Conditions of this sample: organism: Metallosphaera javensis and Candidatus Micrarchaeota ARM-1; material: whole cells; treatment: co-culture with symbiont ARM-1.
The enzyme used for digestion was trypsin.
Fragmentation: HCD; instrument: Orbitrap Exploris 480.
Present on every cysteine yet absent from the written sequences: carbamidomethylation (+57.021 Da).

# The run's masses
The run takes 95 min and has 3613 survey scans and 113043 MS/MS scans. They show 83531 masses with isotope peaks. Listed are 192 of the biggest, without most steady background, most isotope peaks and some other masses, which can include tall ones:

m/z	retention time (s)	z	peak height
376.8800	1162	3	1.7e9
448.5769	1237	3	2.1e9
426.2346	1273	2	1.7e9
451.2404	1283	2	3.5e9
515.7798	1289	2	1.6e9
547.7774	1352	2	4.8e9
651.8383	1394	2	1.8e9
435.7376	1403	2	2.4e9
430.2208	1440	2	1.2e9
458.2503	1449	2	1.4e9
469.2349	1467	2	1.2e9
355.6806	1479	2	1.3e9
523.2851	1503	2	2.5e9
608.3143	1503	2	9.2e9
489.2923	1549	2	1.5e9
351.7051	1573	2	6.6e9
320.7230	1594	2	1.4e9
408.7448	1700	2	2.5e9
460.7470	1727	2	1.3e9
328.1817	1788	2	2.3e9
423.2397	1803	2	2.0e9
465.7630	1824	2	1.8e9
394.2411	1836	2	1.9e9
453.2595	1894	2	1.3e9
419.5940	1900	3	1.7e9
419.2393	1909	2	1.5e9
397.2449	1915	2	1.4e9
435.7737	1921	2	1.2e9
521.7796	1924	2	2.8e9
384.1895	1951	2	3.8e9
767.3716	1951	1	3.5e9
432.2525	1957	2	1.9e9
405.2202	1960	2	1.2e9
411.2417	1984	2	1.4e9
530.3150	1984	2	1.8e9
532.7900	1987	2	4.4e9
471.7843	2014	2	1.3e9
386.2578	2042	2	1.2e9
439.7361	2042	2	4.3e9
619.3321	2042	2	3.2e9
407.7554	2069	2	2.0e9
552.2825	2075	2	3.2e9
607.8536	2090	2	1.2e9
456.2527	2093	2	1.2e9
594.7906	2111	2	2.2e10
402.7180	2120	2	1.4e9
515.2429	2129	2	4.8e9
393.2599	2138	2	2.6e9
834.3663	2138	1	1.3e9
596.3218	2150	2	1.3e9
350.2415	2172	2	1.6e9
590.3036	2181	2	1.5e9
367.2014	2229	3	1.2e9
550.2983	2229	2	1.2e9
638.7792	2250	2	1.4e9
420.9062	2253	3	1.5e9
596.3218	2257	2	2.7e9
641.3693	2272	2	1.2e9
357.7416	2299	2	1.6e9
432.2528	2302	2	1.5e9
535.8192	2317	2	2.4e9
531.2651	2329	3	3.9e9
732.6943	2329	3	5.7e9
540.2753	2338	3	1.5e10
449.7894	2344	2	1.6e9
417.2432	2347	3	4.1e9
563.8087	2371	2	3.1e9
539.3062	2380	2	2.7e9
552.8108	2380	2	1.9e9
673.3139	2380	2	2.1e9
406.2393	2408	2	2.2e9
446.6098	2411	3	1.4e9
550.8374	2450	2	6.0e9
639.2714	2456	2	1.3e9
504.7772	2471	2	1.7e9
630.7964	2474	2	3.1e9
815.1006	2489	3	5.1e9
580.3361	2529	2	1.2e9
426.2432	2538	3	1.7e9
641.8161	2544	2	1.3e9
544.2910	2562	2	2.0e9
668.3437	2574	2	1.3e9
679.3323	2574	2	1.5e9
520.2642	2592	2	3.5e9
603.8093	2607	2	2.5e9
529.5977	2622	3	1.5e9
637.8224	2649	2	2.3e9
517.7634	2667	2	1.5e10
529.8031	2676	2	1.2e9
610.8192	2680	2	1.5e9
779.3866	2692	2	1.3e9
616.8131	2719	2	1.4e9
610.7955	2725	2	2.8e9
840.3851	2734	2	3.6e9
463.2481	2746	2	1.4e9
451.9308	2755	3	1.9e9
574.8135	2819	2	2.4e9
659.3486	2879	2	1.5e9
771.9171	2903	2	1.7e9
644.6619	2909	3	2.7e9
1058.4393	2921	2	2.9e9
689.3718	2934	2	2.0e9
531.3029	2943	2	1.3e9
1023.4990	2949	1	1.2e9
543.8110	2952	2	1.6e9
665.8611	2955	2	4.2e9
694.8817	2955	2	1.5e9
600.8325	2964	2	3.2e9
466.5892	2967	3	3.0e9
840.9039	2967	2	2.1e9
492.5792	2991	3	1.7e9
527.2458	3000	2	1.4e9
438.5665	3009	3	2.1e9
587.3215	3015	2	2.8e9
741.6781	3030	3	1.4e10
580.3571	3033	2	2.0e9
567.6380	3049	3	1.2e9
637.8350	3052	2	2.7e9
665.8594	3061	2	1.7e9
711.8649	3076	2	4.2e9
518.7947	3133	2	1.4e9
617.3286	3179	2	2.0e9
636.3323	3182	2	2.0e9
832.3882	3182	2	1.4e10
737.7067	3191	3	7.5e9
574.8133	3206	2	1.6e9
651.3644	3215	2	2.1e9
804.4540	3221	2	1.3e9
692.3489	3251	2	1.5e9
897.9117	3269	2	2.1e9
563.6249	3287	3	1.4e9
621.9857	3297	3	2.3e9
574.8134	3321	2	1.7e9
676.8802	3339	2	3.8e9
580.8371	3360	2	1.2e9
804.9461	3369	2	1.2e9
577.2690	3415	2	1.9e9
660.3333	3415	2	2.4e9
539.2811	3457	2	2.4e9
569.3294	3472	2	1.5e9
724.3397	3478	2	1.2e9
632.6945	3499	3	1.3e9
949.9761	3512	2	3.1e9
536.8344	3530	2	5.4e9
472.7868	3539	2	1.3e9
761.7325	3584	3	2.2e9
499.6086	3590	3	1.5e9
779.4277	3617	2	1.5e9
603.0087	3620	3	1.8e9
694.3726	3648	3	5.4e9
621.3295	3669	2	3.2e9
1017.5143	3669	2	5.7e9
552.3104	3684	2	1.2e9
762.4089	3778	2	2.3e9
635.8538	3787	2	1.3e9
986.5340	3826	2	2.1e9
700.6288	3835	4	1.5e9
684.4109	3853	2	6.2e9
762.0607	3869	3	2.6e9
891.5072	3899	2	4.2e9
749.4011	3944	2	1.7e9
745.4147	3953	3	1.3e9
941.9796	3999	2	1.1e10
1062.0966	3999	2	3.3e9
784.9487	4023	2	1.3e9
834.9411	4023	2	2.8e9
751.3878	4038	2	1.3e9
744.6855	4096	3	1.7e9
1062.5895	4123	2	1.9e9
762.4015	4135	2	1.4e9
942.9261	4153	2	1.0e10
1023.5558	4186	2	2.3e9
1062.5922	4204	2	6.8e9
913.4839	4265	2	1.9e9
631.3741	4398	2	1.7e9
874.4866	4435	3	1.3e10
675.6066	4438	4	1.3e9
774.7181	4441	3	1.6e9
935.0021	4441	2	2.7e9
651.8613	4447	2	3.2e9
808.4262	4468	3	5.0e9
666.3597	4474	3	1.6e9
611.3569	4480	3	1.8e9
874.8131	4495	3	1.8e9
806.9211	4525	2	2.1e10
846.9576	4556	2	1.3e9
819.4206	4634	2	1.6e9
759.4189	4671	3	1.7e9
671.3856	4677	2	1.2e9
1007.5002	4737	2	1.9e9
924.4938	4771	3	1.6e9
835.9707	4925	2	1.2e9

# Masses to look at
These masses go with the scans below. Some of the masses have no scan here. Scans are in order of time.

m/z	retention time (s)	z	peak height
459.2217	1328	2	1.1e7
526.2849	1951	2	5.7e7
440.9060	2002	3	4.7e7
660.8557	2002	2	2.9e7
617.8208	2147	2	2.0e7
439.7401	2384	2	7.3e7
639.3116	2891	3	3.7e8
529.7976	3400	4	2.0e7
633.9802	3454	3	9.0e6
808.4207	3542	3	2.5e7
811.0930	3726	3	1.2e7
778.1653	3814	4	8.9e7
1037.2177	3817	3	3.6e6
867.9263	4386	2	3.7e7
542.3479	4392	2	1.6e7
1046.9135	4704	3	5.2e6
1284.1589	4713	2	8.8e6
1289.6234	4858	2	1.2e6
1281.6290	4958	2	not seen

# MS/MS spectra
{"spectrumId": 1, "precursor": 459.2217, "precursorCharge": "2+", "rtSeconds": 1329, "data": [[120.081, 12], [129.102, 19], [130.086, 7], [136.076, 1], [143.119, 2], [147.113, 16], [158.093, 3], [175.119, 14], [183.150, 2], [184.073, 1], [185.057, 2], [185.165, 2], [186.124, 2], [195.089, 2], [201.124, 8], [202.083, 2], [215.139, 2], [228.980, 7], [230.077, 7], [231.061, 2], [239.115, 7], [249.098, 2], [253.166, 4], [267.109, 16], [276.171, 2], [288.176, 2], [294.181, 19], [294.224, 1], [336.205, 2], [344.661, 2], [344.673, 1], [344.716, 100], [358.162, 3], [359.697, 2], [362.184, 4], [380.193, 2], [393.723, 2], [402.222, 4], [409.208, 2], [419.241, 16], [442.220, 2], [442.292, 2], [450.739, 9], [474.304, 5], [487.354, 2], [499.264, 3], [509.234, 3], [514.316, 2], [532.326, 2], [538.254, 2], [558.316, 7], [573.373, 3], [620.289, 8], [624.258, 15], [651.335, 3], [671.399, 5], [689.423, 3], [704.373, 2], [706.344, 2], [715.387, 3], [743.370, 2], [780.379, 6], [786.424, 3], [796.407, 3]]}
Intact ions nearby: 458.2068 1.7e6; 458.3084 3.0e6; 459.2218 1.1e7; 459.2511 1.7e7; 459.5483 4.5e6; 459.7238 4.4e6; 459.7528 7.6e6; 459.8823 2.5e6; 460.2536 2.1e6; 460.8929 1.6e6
Peak identities: -
Peptide: none found

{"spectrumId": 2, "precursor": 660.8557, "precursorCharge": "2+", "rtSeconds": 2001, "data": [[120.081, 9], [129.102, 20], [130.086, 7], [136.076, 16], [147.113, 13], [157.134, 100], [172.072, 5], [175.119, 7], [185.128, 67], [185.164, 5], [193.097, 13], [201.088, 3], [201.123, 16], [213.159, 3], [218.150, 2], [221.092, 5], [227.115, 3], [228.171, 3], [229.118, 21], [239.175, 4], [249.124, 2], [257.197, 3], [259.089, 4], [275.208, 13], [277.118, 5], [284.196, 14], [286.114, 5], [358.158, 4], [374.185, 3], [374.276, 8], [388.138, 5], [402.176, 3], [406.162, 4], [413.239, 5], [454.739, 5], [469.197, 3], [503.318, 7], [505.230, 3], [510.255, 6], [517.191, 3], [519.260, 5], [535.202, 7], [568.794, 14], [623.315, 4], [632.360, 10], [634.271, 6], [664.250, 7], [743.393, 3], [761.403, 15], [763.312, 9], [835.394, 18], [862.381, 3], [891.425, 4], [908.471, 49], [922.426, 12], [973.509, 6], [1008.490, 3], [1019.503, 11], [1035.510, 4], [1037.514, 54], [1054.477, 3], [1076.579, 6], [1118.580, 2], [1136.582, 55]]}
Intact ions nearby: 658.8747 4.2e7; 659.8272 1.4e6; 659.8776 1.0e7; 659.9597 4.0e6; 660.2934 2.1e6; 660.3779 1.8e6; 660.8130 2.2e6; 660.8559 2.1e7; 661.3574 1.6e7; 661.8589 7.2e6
Peak identities: 120.081 (immonium F), 129.102 (y(1)-H2O), 130.086 (y(1)-NH3), 147.113 (y(1)), 157.134 (a(2)), 185.128 (b(2)), 185.164 (int(IV-CO)), 201.123 (int(VE-CO)), 213.159 (int(IV)), 228.171 (int(VK)), 229.118 (int(VE)), 249.124 (int(EF-CO)), 257.197 (y(2)-H2O), 275.208 (y(2)), 277.118 (int(EF)), 284.196 (b(3)), 358.158 (int(EEV)), 374.276 (y(3)), 406.162 (int(EFE)), 413.239 (b(4)), 454.739 (y(7)++), 503.318 (y(4)), 505.230 (int(VEFE)), 510.255 (y(8)-H2O++), 519.260 (y(8)++), 535.202 (int(EFEE)), 568.794 (y(9)++), 632.360 (y(5)), 743.393 (y(6)-H2O), 761.403 (y(6)), 908.471 (y(7)), 1019.503 (y(8)-H2O), 1037.514 (y(8)), 1118.580 (y(9)-H2O), 1136.582 (y(9))
Peptide: AIVEFEEEVKK
Certainty: 99%
Another precursor seems to contribute: NGNLSPDEYVGR, charge 2, m/z 660.81; its peaks: 172.072 (b(2)), 175.119 (y(1)), 286.114 (b(3)), 623.315 (y(5)), 835.394 (y(7)), 922.426 (y(8)), 1035.510 (y(9))

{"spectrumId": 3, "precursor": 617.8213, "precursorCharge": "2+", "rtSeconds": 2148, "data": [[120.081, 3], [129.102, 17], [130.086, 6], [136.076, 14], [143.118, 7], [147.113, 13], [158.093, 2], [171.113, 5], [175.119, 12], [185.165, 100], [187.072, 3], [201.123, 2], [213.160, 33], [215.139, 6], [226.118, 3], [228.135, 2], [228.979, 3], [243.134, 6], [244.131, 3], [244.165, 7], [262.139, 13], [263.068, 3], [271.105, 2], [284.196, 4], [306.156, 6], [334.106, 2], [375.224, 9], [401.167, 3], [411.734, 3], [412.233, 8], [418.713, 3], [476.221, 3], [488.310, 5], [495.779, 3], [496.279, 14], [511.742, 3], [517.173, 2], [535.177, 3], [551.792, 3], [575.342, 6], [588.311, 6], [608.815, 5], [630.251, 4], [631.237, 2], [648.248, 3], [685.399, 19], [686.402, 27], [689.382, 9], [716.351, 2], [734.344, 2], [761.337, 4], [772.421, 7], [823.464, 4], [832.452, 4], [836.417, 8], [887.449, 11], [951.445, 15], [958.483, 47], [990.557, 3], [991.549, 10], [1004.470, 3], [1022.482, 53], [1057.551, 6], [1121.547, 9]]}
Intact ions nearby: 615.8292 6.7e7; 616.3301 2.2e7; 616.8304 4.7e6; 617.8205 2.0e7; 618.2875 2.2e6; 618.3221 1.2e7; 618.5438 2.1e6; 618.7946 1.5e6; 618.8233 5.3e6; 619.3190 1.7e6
Peak identities: 129.102 (y(1)-H2O), 130.086 (y(1)-NH3), 143.118 (int(VA-CO)), 147.113 (y(1)), 171.113 (int(VA)), 185.165 (a(2)), 187.072 (int(AD)), 201.123 (int(SL)), 213.160 (b(2)), 244.131 (y(2)-H2O), 262.139 (y(2)), 263.068 (int(DM[Oxidation])), 284.196 (b(3)), 334.106 (int(ADM[Oxidation])), 375.224 (y(3)), 418.713 (y(7)++), 476.221 (y(8)++), 488.310 (y(4)), 511.742 (y(9)++), 575.342 (y(5)), 608.815 (precursor-H2O++), 689.382 (y(6)), 772.421 (y(7)-CH4SO), 836.417 (y(7)), 887.449 (y(8)-CH4SO), 951.445 (y(8)), 958.483 (y(9)-CH4SO), 1004.470 (y(9)-H2O), 1022.482 (y(9)), 1057.551 (y(10)-CH4SO), 1121.547 (y(10))
Peptide: IVADM[Oxidation]NSLLDK
Certainty: 99%

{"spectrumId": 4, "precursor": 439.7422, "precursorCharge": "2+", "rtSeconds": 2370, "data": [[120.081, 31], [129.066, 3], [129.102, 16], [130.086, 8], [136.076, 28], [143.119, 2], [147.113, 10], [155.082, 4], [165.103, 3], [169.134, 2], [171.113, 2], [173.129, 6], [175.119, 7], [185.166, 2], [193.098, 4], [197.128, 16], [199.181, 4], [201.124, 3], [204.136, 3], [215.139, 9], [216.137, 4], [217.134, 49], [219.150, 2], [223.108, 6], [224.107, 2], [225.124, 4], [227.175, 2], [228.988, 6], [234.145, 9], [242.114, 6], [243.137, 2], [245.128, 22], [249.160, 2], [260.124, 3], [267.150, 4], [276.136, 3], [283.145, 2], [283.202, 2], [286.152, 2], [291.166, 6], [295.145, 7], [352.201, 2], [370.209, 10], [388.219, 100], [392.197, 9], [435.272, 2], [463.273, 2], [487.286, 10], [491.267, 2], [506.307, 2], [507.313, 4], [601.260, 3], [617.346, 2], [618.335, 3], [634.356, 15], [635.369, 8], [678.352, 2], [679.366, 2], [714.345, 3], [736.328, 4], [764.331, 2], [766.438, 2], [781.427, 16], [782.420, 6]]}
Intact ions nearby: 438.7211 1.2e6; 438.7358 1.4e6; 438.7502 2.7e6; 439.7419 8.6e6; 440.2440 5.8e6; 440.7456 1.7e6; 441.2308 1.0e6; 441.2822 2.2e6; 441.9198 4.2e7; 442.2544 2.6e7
Peak identities: 120.081 (immonium F), 129.102 (y(1)-H2O), 130.086 (y(1)-NH3), 147.113 (y(1)), 155.082 (int(PG)), 169.134 (int(VP-CO)), 197.128 (int(VP)), 216.137 (y(2)-H2O), 217.134 (a(2)), 234.145 (y(2)), 242.114 (int(PGS)), 245.128 (b(2)), 267.150 (int(FF-CO)), 291.166 (y(3)), 295.145 (int(FF)), 370.209 (y(4)-H2O), 388.219 (y(4)), 392.197 (b(3)), 463.273 (a(4)), 487.286 (y(5)), 491.267 (b(4)), 634.356 (y(6)), 781.427 (y(7))
Peptide: PFFVPGSK
Certainty: 99%

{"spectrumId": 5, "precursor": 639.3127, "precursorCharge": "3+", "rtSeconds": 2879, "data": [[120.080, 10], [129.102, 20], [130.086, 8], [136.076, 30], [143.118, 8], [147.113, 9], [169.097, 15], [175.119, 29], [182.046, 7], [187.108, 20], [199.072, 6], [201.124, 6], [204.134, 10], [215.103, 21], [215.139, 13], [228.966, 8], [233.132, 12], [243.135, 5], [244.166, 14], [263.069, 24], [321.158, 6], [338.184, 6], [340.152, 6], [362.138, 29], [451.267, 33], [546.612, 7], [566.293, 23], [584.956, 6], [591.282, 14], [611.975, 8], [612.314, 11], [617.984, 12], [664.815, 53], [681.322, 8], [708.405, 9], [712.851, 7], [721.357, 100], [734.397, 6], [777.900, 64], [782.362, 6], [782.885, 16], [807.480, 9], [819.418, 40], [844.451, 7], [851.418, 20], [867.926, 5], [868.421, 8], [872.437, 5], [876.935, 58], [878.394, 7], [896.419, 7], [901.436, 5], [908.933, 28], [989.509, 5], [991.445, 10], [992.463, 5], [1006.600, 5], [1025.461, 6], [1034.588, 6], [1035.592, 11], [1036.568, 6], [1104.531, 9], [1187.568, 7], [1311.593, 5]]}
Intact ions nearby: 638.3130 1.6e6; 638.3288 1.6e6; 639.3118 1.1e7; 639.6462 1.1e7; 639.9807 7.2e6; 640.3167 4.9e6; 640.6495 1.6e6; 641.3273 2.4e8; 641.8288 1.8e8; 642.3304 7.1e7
Peak identities: 120.080 (immonium F), 136.076 (immonium Y), 175.119 (y(1)), 187.108 (a(2)), 215.103 (b(2)), 263.069 (int(DM[Oxidation])), 321.158 (y(2)-NH3), 338.184 (y(2)), 362.138 (b(3)), 451.267 (y(3)), 566.293 (y(4)), 591.282 (y(9)++), 617.984 (precursor-CH4SO+++), 664.815 (y(10)++), 681.322 (y(5)), 712.851 (y(11)-NH3++), 721.357 (y(11)++), 777.900 (y(12)++), 782.362 (y(6)), 819.418 (y(13)-CH4SO++), 851.418 (y(13)++), 876.935 (y(14)-CH4SO++), 878.394 (y(7)-H2O), 896.419 (y(7)), 908.933 (y(14)++), 1025.461 (y(8)), 1311.593 (y(10)-NH3)
Peptide: VDM[Oxidation]IIFRENTDDLYR
Certainty: 99%

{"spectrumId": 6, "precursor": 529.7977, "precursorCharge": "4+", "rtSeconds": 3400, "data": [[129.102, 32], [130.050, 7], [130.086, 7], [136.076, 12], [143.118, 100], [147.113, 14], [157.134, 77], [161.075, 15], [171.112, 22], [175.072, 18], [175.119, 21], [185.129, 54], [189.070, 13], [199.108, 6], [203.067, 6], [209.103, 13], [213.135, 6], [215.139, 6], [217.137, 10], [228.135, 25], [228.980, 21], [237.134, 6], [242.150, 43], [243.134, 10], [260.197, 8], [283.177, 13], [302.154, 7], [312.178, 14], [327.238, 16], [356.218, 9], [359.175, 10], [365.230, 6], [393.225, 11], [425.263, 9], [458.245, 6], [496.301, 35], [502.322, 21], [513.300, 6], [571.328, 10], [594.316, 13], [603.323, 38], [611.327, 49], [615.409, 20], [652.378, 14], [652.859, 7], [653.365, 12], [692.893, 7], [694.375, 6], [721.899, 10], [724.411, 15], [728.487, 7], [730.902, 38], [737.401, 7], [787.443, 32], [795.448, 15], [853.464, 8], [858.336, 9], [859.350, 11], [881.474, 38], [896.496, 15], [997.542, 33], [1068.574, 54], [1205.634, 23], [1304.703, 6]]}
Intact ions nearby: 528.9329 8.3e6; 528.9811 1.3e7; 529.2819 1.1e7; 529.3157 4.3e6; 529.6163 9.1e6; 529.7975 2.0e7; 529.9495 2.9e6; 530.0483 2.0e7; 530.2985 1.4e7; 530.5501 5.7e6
Peak identities: 143.118 (int(GI-CO)), 157.134 (a(2)), 161.075 (int(GM-CO)), 171.112 (int(GI)), 175.119 (y(1)), 185.129 (b(2)), 189.070 (int(GM)), 209.103 (int(HA)), 213.135 (y(3)++), 228.135 (int(GIG)), 237.134 (int(VH)), 242.150 (b(3)), 302.154 (int(IGM)), 312.178 (y(2)), 359.175 (int(GIGM)), 393.225 (int(GVVH)), 425.263 (y(3)), 496.301 (y(4)), 594.316 (y(11)-H2O++), 603.323 (y(11)++), 611.327 (y(5)), 652.859 (y(12)++), 721.899 (y(14)-H2O++), 724.411 (y(6)), 730.902 (y(14)++), 787.443 (y(15)++), 795.448 (y(7)), 881.474 (y(17)++), 896.496 (y(8)), 997.542 (y(9)), 1068.574 (y(10)), 1205.634 (y(11)), 1304.703 (y(12))
Peptide: LAGIGMIGVVHATTAIDAIHR
Certainty: 99%

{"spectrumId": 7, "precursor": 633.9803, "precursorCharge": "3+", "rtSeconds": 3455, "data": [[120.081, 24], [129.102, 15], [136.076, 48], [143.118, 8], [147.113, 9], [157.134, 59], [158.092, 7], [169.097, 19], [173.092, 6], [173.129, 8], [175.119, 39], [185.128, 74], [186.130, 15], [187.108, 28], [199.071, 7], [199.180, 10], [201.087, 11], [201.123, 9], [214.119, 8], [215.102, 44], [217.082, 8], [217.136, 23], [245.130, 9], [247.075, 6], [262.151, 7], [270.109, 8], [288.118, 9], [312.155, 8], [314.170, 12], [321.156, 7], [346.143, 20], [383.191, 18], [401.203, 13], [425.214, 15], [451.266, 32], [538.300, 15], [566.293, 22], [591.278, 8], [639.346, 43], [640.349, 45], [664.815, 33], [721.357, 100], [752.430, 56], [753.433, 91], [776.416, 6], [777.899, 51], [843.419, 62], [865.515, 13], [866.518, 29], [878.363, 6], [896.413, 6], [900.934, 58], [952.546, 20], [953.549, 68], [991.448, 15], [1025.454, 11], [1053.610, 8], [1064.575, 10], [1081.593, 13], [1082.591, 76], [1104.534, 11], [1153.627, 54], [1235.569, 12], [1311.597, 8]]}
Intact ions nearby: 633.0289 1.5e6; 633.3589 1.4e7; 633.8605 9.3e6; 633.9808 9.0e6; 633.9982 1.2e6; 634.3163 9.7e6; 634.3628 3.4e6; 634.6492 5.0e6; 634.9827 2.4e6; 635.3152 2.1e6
Relative to scan 5, this peptide measures about 16.00 Da lighter. Recurring here: scan 5's y(3), y(4), y(7), y(8), y(9)++, y(10)++, y(11)++ and y(12)++. Moved by the same mass, divided by the ion's charge: scan 5's b(3) to 346.143, y(13)++ to 843.419, y(14)++ to 900.934.
Peak identities: 120.081 (immonium F), 136.076 (immonium Y), 158.092 (y(1)-NH3), 175.119 (y(1)), 187.108 (a(2)), 215.102 (b(2)), 321.156 (y(2)-NH3), 346.143 (b(3)), 451.266 (y(3)), 566.293 (y(4)), 591.278 (y(9)++), 664.815 (y(10)++), 721.357 (y(11)++), 777.899 (y(12)++), 843.419 (y(13)++), 896.413 (y(7)), 900.934 (y(14)++), 1025.454 (y(8)), 1311.597 (y(10)-NH3)
Peptide: VDMIIFRENTDDLYR
Certainty: 99%

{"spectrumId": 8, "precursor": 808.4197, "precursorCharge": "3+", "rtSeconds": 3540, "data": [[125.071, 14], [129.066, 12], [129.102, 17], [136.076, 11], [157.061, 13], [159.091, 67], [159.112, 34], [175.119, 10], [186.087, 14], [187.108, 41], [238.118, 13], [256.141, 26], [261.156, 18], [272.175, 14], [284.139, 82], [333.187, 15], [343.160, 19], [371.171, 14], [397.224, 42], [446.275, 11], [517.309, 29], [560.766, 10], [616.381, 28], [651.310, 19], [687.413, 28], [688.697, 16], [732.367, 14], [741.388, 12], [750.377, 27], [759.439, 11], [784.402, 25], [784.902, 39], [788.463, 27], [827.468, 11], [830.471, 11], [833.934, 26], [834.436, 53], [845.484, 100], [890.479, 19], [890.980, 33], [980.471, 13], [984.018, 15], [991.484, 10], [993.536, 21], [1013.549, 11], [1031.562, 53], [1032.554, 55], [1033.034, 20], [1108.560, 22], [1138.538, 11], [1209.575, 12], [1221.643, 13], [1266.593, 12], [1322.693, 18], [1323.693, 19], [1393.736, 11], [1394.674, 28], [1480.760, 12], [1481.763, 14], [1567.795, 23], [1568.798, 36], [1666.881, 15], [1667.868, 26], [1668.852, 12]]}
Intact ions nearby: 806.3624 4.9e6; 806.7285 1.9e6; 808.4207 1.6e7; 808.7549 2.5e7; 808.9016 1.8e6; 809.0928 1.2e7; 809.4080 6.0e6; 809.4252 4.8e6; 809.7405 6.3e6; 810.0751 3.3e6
Peak identities: 129.102 (y(1)-H2O), 136.076 (immonium Y), 159.091 (immonium W), 159.112 (a(2)), 187.108 (b(2)), 261.156 (y(2)), 343.160 (b(4)-H2O), 371.171 (int(SPW)), 397.224 (int(PWI)), 732.367 (y(13)-NH3++), 759.439 (y(6)), 784.402 (y(14)++), 784.902 (y(14)++ iso1), 830.471 (y(7)), 833.934 (y(15)++), 890.479 (y(16)++), 890.980 (y(16)++ iso1), 993.536 (y(8)), 1108.560 (y(9)), 1221.643 (y(10)), 1322.693 (y(11)), 1323.693 (y(11) iso1), 1393.736 (y(12)), 1480.760 (y(13)), 1481.763 (y(13) iso1), 1567.795 (y(14)), 1568.798 (y(14) iso1)
Peptide: VSSSPWIVSSATLDYAK[Methyl]LNENK
Certainty: 65%
Alternatives: VSSSPWIVSSATLDYAKLNE[Methyl]NK (confidence 25%)
The site of the modification is ambiguous.

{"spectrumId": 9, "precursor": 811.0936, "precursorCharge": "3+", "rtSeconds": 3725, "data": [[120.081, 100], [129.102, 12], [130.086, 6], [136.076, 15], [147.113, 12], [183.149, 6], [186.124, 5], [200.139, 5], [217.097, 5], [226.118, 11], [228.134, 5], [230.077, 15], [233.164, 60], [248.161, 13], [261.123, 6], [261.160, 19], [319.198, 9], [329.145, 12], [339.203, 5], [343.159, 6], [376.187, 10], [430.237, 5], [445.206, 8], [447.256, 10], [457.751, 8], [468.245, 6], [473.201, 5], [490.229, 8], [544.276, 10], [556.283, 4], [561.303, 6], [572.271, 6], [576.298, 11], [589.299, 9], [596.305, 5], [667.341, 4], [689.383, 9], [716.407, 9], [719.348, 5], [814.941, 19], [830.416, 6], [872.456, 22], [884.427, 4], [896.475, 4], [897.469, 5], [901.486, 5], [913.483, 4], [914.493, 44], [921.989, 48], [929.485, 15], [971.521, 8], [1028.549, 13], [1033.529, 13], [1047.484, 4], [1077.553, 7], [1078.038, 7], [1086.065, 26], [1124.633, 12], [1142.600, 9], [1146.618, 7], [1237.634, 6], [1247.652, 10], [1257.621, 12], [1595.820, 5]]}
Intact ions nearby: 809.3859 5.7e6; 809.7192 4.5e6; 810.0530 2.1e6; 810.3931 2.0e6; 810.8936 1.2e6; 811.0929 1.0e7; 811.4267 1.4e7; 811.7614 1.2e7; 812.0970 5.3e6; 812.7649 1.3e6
Peak identities: 120.081 (immonium F), 129.102 (y(1)-H2O), 130.086 (y(1)-NH3), 136.076 (immonium Y), 147.113 (y(1)), 226.118 (int(PQ)), 230.077 (int(DN)), 233.164 (a(2)), 248.161 (y(2)), 261.123 (int(YP)), 261.160 (b(2)), 319.198 (y(3)), 329.145 (int(DNV)), 339.203 (int(LPQ)), 343.159 (int(LDN)), 376.187 (b(3)), 447.256 (y(4)), 457.751 (y(8)++), 468.245 (int(PQIE)), 473.201 (b(4)-NH3), 490.229 (b(4)), 561.303 (a(5)), 572.271 (b(5)-NH3), 576.298 (y(5)), 589.299 (b(5)), 596.305 (int(PQIEQ)), 667.341 (int(PQIEQA)), 689.383 (y(6)), 814.941 (y(14)++), 872.456 (y(15)++), 897.469 (y(8)-NH3), 913.483 (y(16)-NH3++), 914.493 (y(8)), 921.989 (y(16)++), 971.521 (y(17)++), 1028.549 (y(18)++), 1077.553 (y(19)-NH3++), 1086.065 (y(19)++), 1124.633 (y(10)), 1142.600 (y(20)++)
Peptide: FLDNVVDANRYPLPQIEQATK
Certainty: 99%

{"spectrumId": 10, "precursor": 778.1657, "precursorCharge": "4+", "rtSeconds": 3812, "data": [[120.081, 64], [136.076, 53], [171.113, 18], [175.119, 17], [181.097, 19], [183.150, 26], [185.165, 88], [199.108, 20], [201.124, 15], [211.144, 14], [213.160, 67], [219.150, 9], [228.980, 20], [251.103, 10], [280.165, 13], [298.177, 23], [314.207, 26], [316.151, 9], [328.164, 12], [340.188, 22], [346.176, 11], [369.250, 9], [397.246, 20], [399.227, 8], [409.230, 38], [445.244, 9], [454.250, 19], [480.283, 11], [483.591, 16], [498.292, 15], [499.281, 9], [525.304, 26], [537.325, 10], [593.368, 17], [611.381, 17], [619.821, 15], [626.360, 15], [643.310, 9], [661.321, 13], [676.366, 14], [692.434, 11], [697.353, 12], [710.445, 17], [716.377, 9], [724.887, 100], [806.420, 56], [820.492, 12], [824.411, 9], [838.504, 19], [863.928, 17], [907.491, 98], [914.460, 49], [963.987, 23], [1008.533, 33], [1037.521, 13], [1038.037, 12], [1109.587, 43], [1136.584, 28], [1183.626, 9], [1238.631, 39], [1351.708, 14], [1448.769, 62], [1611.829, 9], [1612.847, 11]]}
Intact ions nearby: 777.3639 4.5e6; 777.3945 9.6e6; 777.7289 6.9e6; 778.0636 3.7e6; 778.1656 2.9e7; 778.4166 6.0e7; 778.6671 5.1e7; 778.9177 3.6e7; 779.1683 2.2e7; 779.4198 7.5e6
Peak identities: 120.081 (immonium F), 136.076 (immonium Y), 171.113 (int(TP-CO)), 175.119 (y(1)), 181.097 (int(TP-H2O)), 183.150 (int(PI-CO)), 185.165 (a(2)), 199.108 (int(TP)), 201.124 (int(VT)), 211.144 (int(PI)), 213.160 (b(2)), 280.165 (int(VTP-H2O)), 298.177 (int(VTP)), 314.207 (b(3)), 316.151 (int(VTD)), 328.164 (int(PTF-H2O)), 340.188 (int(PIE)), 346.176 (int(PTF)), 397.246 (int(PSLV)), 409.230 (y(3)), 445.244 (int(PTFV)), 454.250 (y(7)++), 480.283 (b(5)-H2O), 483.591 (y(12)+++), 498.292 (b(5)), 525.304 (int(PSLVQ)), 537.325 (y(4)), 593.368 (b(6)-H2O), 611.381 (b(6)), 619.821 (y(10)++), 661.321 (int(PTFVTD)), 676.366 (y(11)++), 692.434 (b(7)-H2O), 697.353 (y(5)), 710.445 (b(7)), 716.377 (y(12)-NH3++), 724.887 (y(12)++), 806.420 (y(13)++), 820.492 (b(8)-H2O), 838.504 (b(8)), 863.928 (y(14)++), 907.491 (y(7)), 914.460 (y(15)++), 963.987 (y(16)++), 1008.533 (y(8)), 1037.521 (y(17)++), 1109.587 (y(9)), 1136.584 (y(19)++), 1238.631 (y(10)), 1351.708 (y(11)), 1448.769 (y(12)), 1611.829 (y(13))
Peptide: LVTPSLVQPTFVTDYPIETTPLCKPHR
Certainty: 99%

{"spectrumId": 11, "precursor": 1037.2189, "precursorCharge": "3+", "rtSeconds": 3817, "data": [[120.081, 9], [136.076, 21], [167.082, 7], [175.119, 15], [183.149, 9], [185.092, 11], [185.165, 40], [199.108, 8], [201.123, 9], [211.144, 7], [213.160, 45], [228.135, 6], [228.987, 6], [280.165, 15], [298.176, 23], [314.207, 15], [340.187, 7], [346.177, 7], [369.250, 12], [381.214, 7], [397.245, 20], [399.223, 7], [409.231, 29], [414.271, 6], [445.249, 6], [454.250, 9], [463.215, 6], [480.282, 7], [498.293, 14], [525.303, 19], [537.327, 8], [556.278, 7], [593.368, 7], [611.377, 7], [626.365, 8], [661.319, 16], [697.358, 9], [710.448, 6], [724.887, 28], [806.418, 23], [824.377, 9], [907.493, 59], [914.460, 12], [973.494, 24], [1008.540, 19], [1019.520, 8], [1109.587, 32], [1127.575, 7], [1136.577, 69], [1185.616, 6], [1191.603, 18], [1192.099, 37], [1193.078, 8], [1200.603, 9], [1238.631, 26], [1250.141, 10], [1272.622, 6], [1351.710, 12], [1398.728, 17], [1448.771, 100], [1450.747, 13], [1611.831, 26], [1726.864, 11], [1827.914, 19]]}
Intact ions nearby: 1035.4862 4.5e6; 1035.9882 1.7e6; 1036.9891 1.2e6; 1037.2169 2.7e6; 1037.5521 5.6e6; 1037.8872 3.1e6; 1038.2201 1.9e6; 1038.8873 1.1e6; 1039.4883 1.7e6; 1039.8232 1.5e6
The same neutral mass as scan 10, at another charge and at about the same time. Shared peaks include that scan's y(10), y(11), y(12), y(12)++, y(13), y(13)++, y(15)++ and y(19)++.
Peak identities: 120.081 (immonium F), 136.076 (immonium Y), 167.082 (int(PS-H2O)), 175.119 (y(1)), 183.149 (int(PI-CO)), 185.092 (int(PS)), 185.165 (a(2)), 199.108 (int(TP)), 201.123 (int(VT)), 211.144 (int(PI)), 213.160 (b(2)), 228.135 (int(VQ)), 280.165 (int(VTP-H2O)), 298.176 (int(VTP)), 314.207 (b(3)), 340.187 (int(PIE)), 346.177 (int(PTF)), 397.245 (int(PSLV)), 399.223 (int(TPSL)), 409.231 (y(3)), 445.249 (int(PTFV)), 454.250 (y(7)++), 463.215 (int(FVTD)), 480.282 (b(5)-H2O), 498.293 (b(5)), 525.303 (int(PSLVQ)), 537.327 (y(4)), 593.368 (b(6)-H2O), 611.377 (b(6)), 661.319 (int(PTFVTD)), 697.358 (y(5)), 710.448 (b(7)), 724.887 (y(12)++), 806.418 (y(13)++), 907.493 (y(7)), 914.460 (y(15)++), 1008.540 (y(8)), 1109.587 (y(9)), 1127.575 (y(19)-H2O++), 1136.577 (y(19)++), 1191.603 (y(20)-H2O++), 1192.099 (y(20)-NH3++), 1200.603 (y(20)++), 1238.631 (y(10)), 1250.141 (y(21)++), 1351.710 (y(11)), 1398.728 (y(24)++), 1448.771 (y(12)), 1611.831 (y(13)), 1726.864 (y(14)), 1827.914 (y(15))
Peptide: LVTPSLVQPTFVTDYPIETTPLCKPHR
Certainty: 99%

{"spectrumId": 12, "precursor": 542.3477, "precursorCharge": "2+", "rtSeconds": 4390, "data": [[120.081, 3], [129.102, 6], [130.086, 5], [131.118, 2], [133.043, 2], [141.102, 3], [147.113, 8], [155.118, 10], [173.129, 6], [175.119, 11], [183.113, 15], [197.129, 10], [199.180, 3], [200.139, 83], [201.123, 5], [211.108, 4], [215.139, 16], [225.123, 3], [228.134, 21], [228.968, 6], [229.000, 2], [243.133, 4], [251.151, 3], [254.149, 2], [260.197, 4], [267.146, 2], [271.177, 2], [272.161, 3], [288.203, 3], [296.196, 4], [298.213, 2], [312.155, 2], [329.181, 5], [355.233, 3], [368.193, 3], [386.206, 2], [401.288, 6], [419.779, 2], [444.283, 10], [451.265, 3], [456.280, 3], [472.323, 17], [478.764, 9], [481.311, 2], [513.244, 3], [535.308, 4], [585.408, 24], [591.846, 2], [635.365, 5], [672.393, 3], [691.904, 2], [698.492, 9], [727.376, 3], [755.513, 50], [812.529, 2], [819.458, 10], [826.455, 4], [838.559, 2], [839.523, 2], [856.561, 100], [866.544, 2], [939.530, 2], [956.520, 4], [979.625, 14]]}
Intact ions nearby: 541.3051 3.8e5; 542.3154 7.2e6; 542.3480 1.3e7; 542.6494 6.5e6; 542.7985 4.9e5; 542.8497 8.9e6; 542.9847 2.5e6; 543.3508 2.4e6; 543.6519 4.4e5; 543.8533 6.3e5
Peak identities: 175.119 (y(1)), 197.129 (int(LT-H2O)), 200.139 (a(2)), 211.108 (b(2)-NH3), 215.139 (int(LT)), 228.134 (b(2)), 254.149 (int(LTG-H2O)), 271.177 (y(2)-NH3), 272.161 (int(LTG)), 288.203 (y(2)), 298.213 (int(LLA)), 312.155 (b(3)-NH3), 329.181 (b(3)), 355.233 (int(GLLA)), 368.193 (b(4)-H2O), 386.206 (b(4)), 401.288 (y(3)), 419.779 (y(8)-H2O++), 472.323 (y(4)), 585.408 (y(5)), 698.492 (y(6)), 755.513 (y(7)), 856.561 (y(8))
Peptide: NLTGLLAILR
Certainty: 70%
Alternatives: NLTGILAILR (confidence 25%)
The sequence fits with Ile and with Leu.

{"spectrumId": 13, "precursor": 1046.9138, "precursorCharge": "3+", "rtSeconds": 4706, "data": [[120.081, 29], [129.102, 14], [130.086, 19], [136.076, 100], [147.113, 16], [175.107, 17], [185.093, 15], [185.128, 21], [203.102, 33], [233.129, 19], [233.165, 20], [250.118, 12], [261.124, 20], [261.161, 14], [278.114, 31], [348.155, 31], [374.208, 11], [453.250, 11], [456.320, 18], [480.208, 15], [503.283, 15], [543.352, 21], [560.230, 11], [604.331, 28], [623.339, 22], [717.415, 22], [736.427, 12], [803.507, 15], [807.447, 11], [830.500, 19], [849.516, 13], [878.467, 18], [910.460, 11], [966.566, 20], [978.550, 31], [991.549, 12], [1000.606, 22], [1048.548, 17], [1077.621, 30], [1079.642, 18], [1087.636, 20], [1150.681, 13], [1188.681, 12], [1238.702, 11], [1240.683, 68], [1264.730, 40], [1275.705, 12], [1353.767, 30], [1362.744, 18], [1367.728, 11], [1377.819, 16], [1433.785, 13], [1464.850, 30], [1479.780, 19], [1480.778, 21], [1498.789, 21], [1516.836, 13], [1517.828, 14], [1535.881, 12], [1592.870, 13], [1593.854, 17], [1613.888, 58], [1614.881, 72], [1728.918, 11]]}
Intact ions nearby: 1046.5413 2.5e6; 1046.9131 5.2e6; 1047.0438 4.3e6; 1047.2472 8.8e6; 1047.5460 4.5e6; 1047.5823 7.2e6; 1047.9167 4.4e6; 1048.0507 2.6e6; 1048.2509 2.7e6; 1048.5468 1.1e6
Peak identities: 120.081 (immonium F), 129.102 (y(1)-H2O), 130.086 (y(1)-NH3), 136.076 (immonium Y), 147.113 (y(1)), 233.165 (a(2)), 261.161 (b(2)), 503.283 (y(4)), 604.331 (y(5)), 717.415 (y(6)), 830.500 (y(7)), 1000.606 (y(9)), 1087.636 (y(10)), 1188.681 (y(11)), 1362.744 (y(13)), 1433.785 (y(14)), 1479.780 (b(13)), 1480.778 (b(13) iso1), 1592.870 (b(14))
Peptide: IFGYLDSVLDKEVILASSTSGLLITEVQK
Certainty: 99%

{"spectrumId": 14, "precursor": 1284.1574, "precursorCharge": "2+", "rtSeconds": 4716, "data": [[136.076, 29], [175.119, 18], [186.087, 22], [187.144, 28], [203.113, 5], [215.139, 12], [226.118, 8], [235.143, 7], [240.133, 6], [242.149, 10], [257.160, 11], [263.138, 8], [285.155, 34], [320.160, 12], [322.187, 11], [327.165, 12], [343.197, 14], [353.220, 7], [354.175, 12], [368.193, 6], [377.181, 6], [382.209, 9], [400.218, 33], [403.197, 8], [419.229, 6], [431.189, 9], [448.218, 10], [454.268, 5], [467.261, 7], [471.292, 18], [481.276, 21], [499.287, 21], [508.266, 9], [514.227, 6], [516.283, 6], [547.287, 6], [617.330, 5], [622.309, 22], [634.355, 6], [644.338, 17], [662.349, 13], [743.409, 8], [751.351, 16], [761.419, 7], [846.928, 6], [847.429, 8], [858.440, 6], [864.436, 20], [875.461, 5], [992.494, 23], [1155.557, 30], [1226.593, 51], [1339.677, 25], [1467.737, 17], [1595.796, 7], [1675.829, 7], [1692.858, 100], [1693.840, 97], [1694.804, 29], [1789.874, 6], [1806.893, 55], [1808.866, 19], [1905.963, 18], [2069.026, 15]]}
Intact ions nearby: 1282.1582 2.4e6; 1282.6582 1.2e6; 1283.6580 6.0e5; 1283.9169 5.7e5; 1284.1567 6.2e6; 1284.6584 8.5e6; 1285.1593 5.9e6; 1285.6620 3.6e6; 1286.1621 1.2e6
Peak identities: 136.076 (immonium Y), 175.119 (y(1)), 186.087 (int(QG)), 187.144 (a(2)), 215.139 (b(2)), 226.118 (int(PQ)), 235.143 (int(VY-CO)), 242.149 (int(IQ)), 263.138 (int(VY)), 285.155 (int(QGV)), 320.160 (int(GVY)), 322.187 (y(2)), 343.197 (b(3)), 354.175 (int(PQQ)), 377.181 (int(YVN)), 382.209 (b(4)-H2O), 400.218 (b(4)), 419.229 (int(GVYV)), 448.218 (int(QGVY)), 467.261 (int(PQQI)), 471.292 (a(5)), 481.276 (b(5)-H2O), 499.287 (b(5)), 508.266 (y(3)), 622.309 (y(4)), 634.355 (a(6)), 644.338 (b(6)-H2O), 662.349 (b(6)), 743.409 (b(7)-H2O), 751.351 (y(5)), 761.419 (b(7)), 846.928 (y(13)++), 847.429 (y(13)++ iso1), 858.440 (b(8)-NH3), 864.436 (y(6)), 875.461 (b(8)), 992.494 (y(7)), 1155.557 (y(8)), 1226.593 (y(9)), 1339.677 (y(10)), 1467.737 (y(11)), 1595.796 (y(12)), 1675.829 (y(13)-NH3), 1692.858 (y(13)), 1789.874 (y(14)-NH3), 1806.893 (y(14)), 1905.963 (y(15)), 2069.026 (y(16))
Peptide: TIQGVYVNPQQIAYQLENWFR
Certainty: 99%

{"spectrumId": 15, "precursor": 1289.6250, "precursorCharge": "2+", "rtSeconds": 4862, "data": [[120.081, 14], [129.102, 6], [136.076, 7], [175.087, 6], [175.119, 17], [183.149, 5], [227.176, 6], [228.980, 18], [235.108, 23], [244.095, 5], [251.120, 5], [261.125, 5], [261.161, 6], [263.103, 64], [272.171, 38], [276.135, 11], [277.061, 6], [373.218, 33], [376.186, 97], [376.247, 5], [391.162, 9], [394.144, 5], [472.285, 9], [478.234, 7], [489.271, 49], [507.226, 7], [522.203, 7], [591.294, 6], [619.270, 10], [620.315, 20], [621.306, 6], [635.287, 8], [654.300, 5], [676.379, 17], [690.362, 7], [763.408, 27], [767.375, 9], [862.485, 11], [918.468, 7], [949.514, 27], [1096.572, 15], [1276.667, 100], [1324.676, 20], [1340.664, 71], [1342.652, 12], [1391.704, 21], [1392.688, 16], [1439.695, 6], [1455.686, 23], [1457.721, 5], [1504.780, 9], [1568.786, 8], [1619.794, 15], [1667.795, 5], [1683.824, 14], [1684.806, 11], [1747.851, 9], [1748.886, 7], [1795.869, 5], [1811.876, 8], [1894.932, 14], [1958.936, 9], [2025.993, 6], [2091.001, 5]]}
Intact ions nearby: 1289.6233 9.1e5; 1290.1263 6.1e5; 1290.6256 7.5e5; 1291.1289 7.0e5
Peak identities: 120.081 (immonium F), 175.119 (y(1)), 227.176 (int(LL)), 235.108 (a(2)), 244.095 (int(QD)), 261.161 (int(FL)), 263.103 (b(2)), 272.171 (y(2)), 276.135 (int(FQ)), 373.218 (y(3)), 376.186 (b(3)), 391.162 (int(FQD)), 472.285 (y(4)), 489.271 (b(4)), 522.203 (int(MFQD)), 620.315 (b(5)), 676.379 (y(6)), 763.408 (y(7)), 767.375 (b(6)), 862.485 (y(8)), 949.514 (y(9)), 1096.572 (y(10)), 1276.667 (y(12)-CH4SO), 1340.664 (y(12)), 1391.704 (y(13)-CH4SO), 1455.686 (y(13)), 1504.780 (y(14)-CH4SO), 1568.786 (y(14)), 1683.824 (y(15)), 1811.876 (y(16)), 1894.932 (y(17)-CH4SO), 1958.936 (y(17))
Peptide: DFLLMFQDLDPM[Oxidation]FSVSGFVTPR
Certainty: 99%

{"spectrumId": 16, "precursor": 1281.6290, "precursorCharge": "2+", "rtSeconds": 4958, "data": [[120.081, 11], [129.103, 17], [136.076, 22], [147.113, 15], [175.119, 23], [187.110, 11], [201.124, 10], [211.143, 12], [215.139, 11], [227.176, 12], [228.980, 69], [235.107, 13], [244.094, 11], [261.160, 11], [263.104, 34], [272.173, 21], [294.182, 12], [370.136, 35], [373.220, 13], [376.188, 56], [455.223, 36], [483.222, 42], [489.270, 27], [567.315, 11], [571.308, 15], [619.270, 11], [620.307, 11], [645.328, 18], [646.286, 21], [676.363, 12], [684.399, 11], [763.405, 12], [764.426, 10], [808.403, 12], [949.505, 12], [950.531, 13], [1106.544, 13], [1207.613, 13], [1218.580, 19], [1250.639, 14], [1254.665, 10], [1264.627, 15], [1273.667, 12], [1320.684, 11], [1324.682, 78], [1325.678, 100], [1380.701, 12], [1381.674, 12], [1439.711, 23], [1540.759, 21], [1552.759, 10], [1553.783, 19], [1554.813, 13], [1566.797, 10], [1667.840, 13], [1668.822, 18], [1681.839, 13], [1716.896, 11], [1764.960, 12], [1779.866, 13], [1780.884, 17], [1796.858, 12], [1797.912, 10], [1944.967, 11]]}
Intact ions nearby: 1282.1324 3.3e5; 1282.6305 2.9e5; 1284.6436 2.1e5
Compared with scan 15, this peptide measures about 15.99 Da lighter. Recurring here: scan 15's b(3), b(4), b(5), y(1), y(2), y(3), y(7) and y(9). Moved by the same mass: scan 15's y(12) to 1324.682, y(13) to 1439.711, y(15) to 1667.840.
Peak identities: 120.081 (immonium F), 175.119 (y(1)), 235.107 (a(2)), 263.104 (b(2)), 272.173 (y(2)), 373.220 (y(3)), 376.188 (b(3)), 489.270 (b(4)), 620.307 (b(5)), 763.405 (y(7)), 949.505 (y(9)), 1106.544 (b(9)-NH3), 1324.682 (y(12)), 1325.678 (y(12) iso1), 1439.711 (y(13)), 1552.759 (y(14)), 1667.840 (y(15))
Peptide: DFLLMFQDLDPMFSVSGFVTPR
Certainty: 99%

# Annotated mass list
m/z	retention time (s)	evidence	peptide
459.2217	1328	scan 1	unknown
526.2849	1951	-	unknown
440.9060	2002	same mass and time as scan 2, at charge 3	AIVEFEEEVKK
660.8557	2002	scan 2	AIVEFEEEVKK
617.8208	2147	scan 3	IVADM[Oxidation]NSLLDK
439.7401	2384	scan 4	PFFVPGSK
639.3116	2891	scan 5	VDM[Oxidation]IIFRENTDDLYR
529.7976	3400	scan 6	LAGIGMIGVVHATTAIDAIHR
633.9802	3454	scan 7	VDMIIFRENTDDLYR
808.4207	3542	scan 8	VSSSPWIVSSATLDYAK[Methyl]LNENK (site uncertain)
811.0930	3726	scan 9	FLDNVVDANRYPLPQIEQATK
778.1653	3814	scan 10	LVTPSLVQPTFVTDYPIETTPLCKPHR
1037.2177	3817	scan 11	LVTPSLVQPTFVTDYPIETTPLCKPHR
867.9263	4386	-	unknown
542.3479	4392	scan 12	NLTGLLAILR (I or L uncertain)
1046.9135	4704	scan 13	IFGYLDSVLDKEVILASSTSGLLITEVQK
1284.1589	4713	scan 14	TIQGVYVNPQQIAYQLENWFR
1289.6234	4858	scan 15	DFLLMFQDLDPM[Oxidation]FSVSGFVTPR
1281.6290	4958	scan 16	DFLLMFQDLDPMFSVSGFVTPR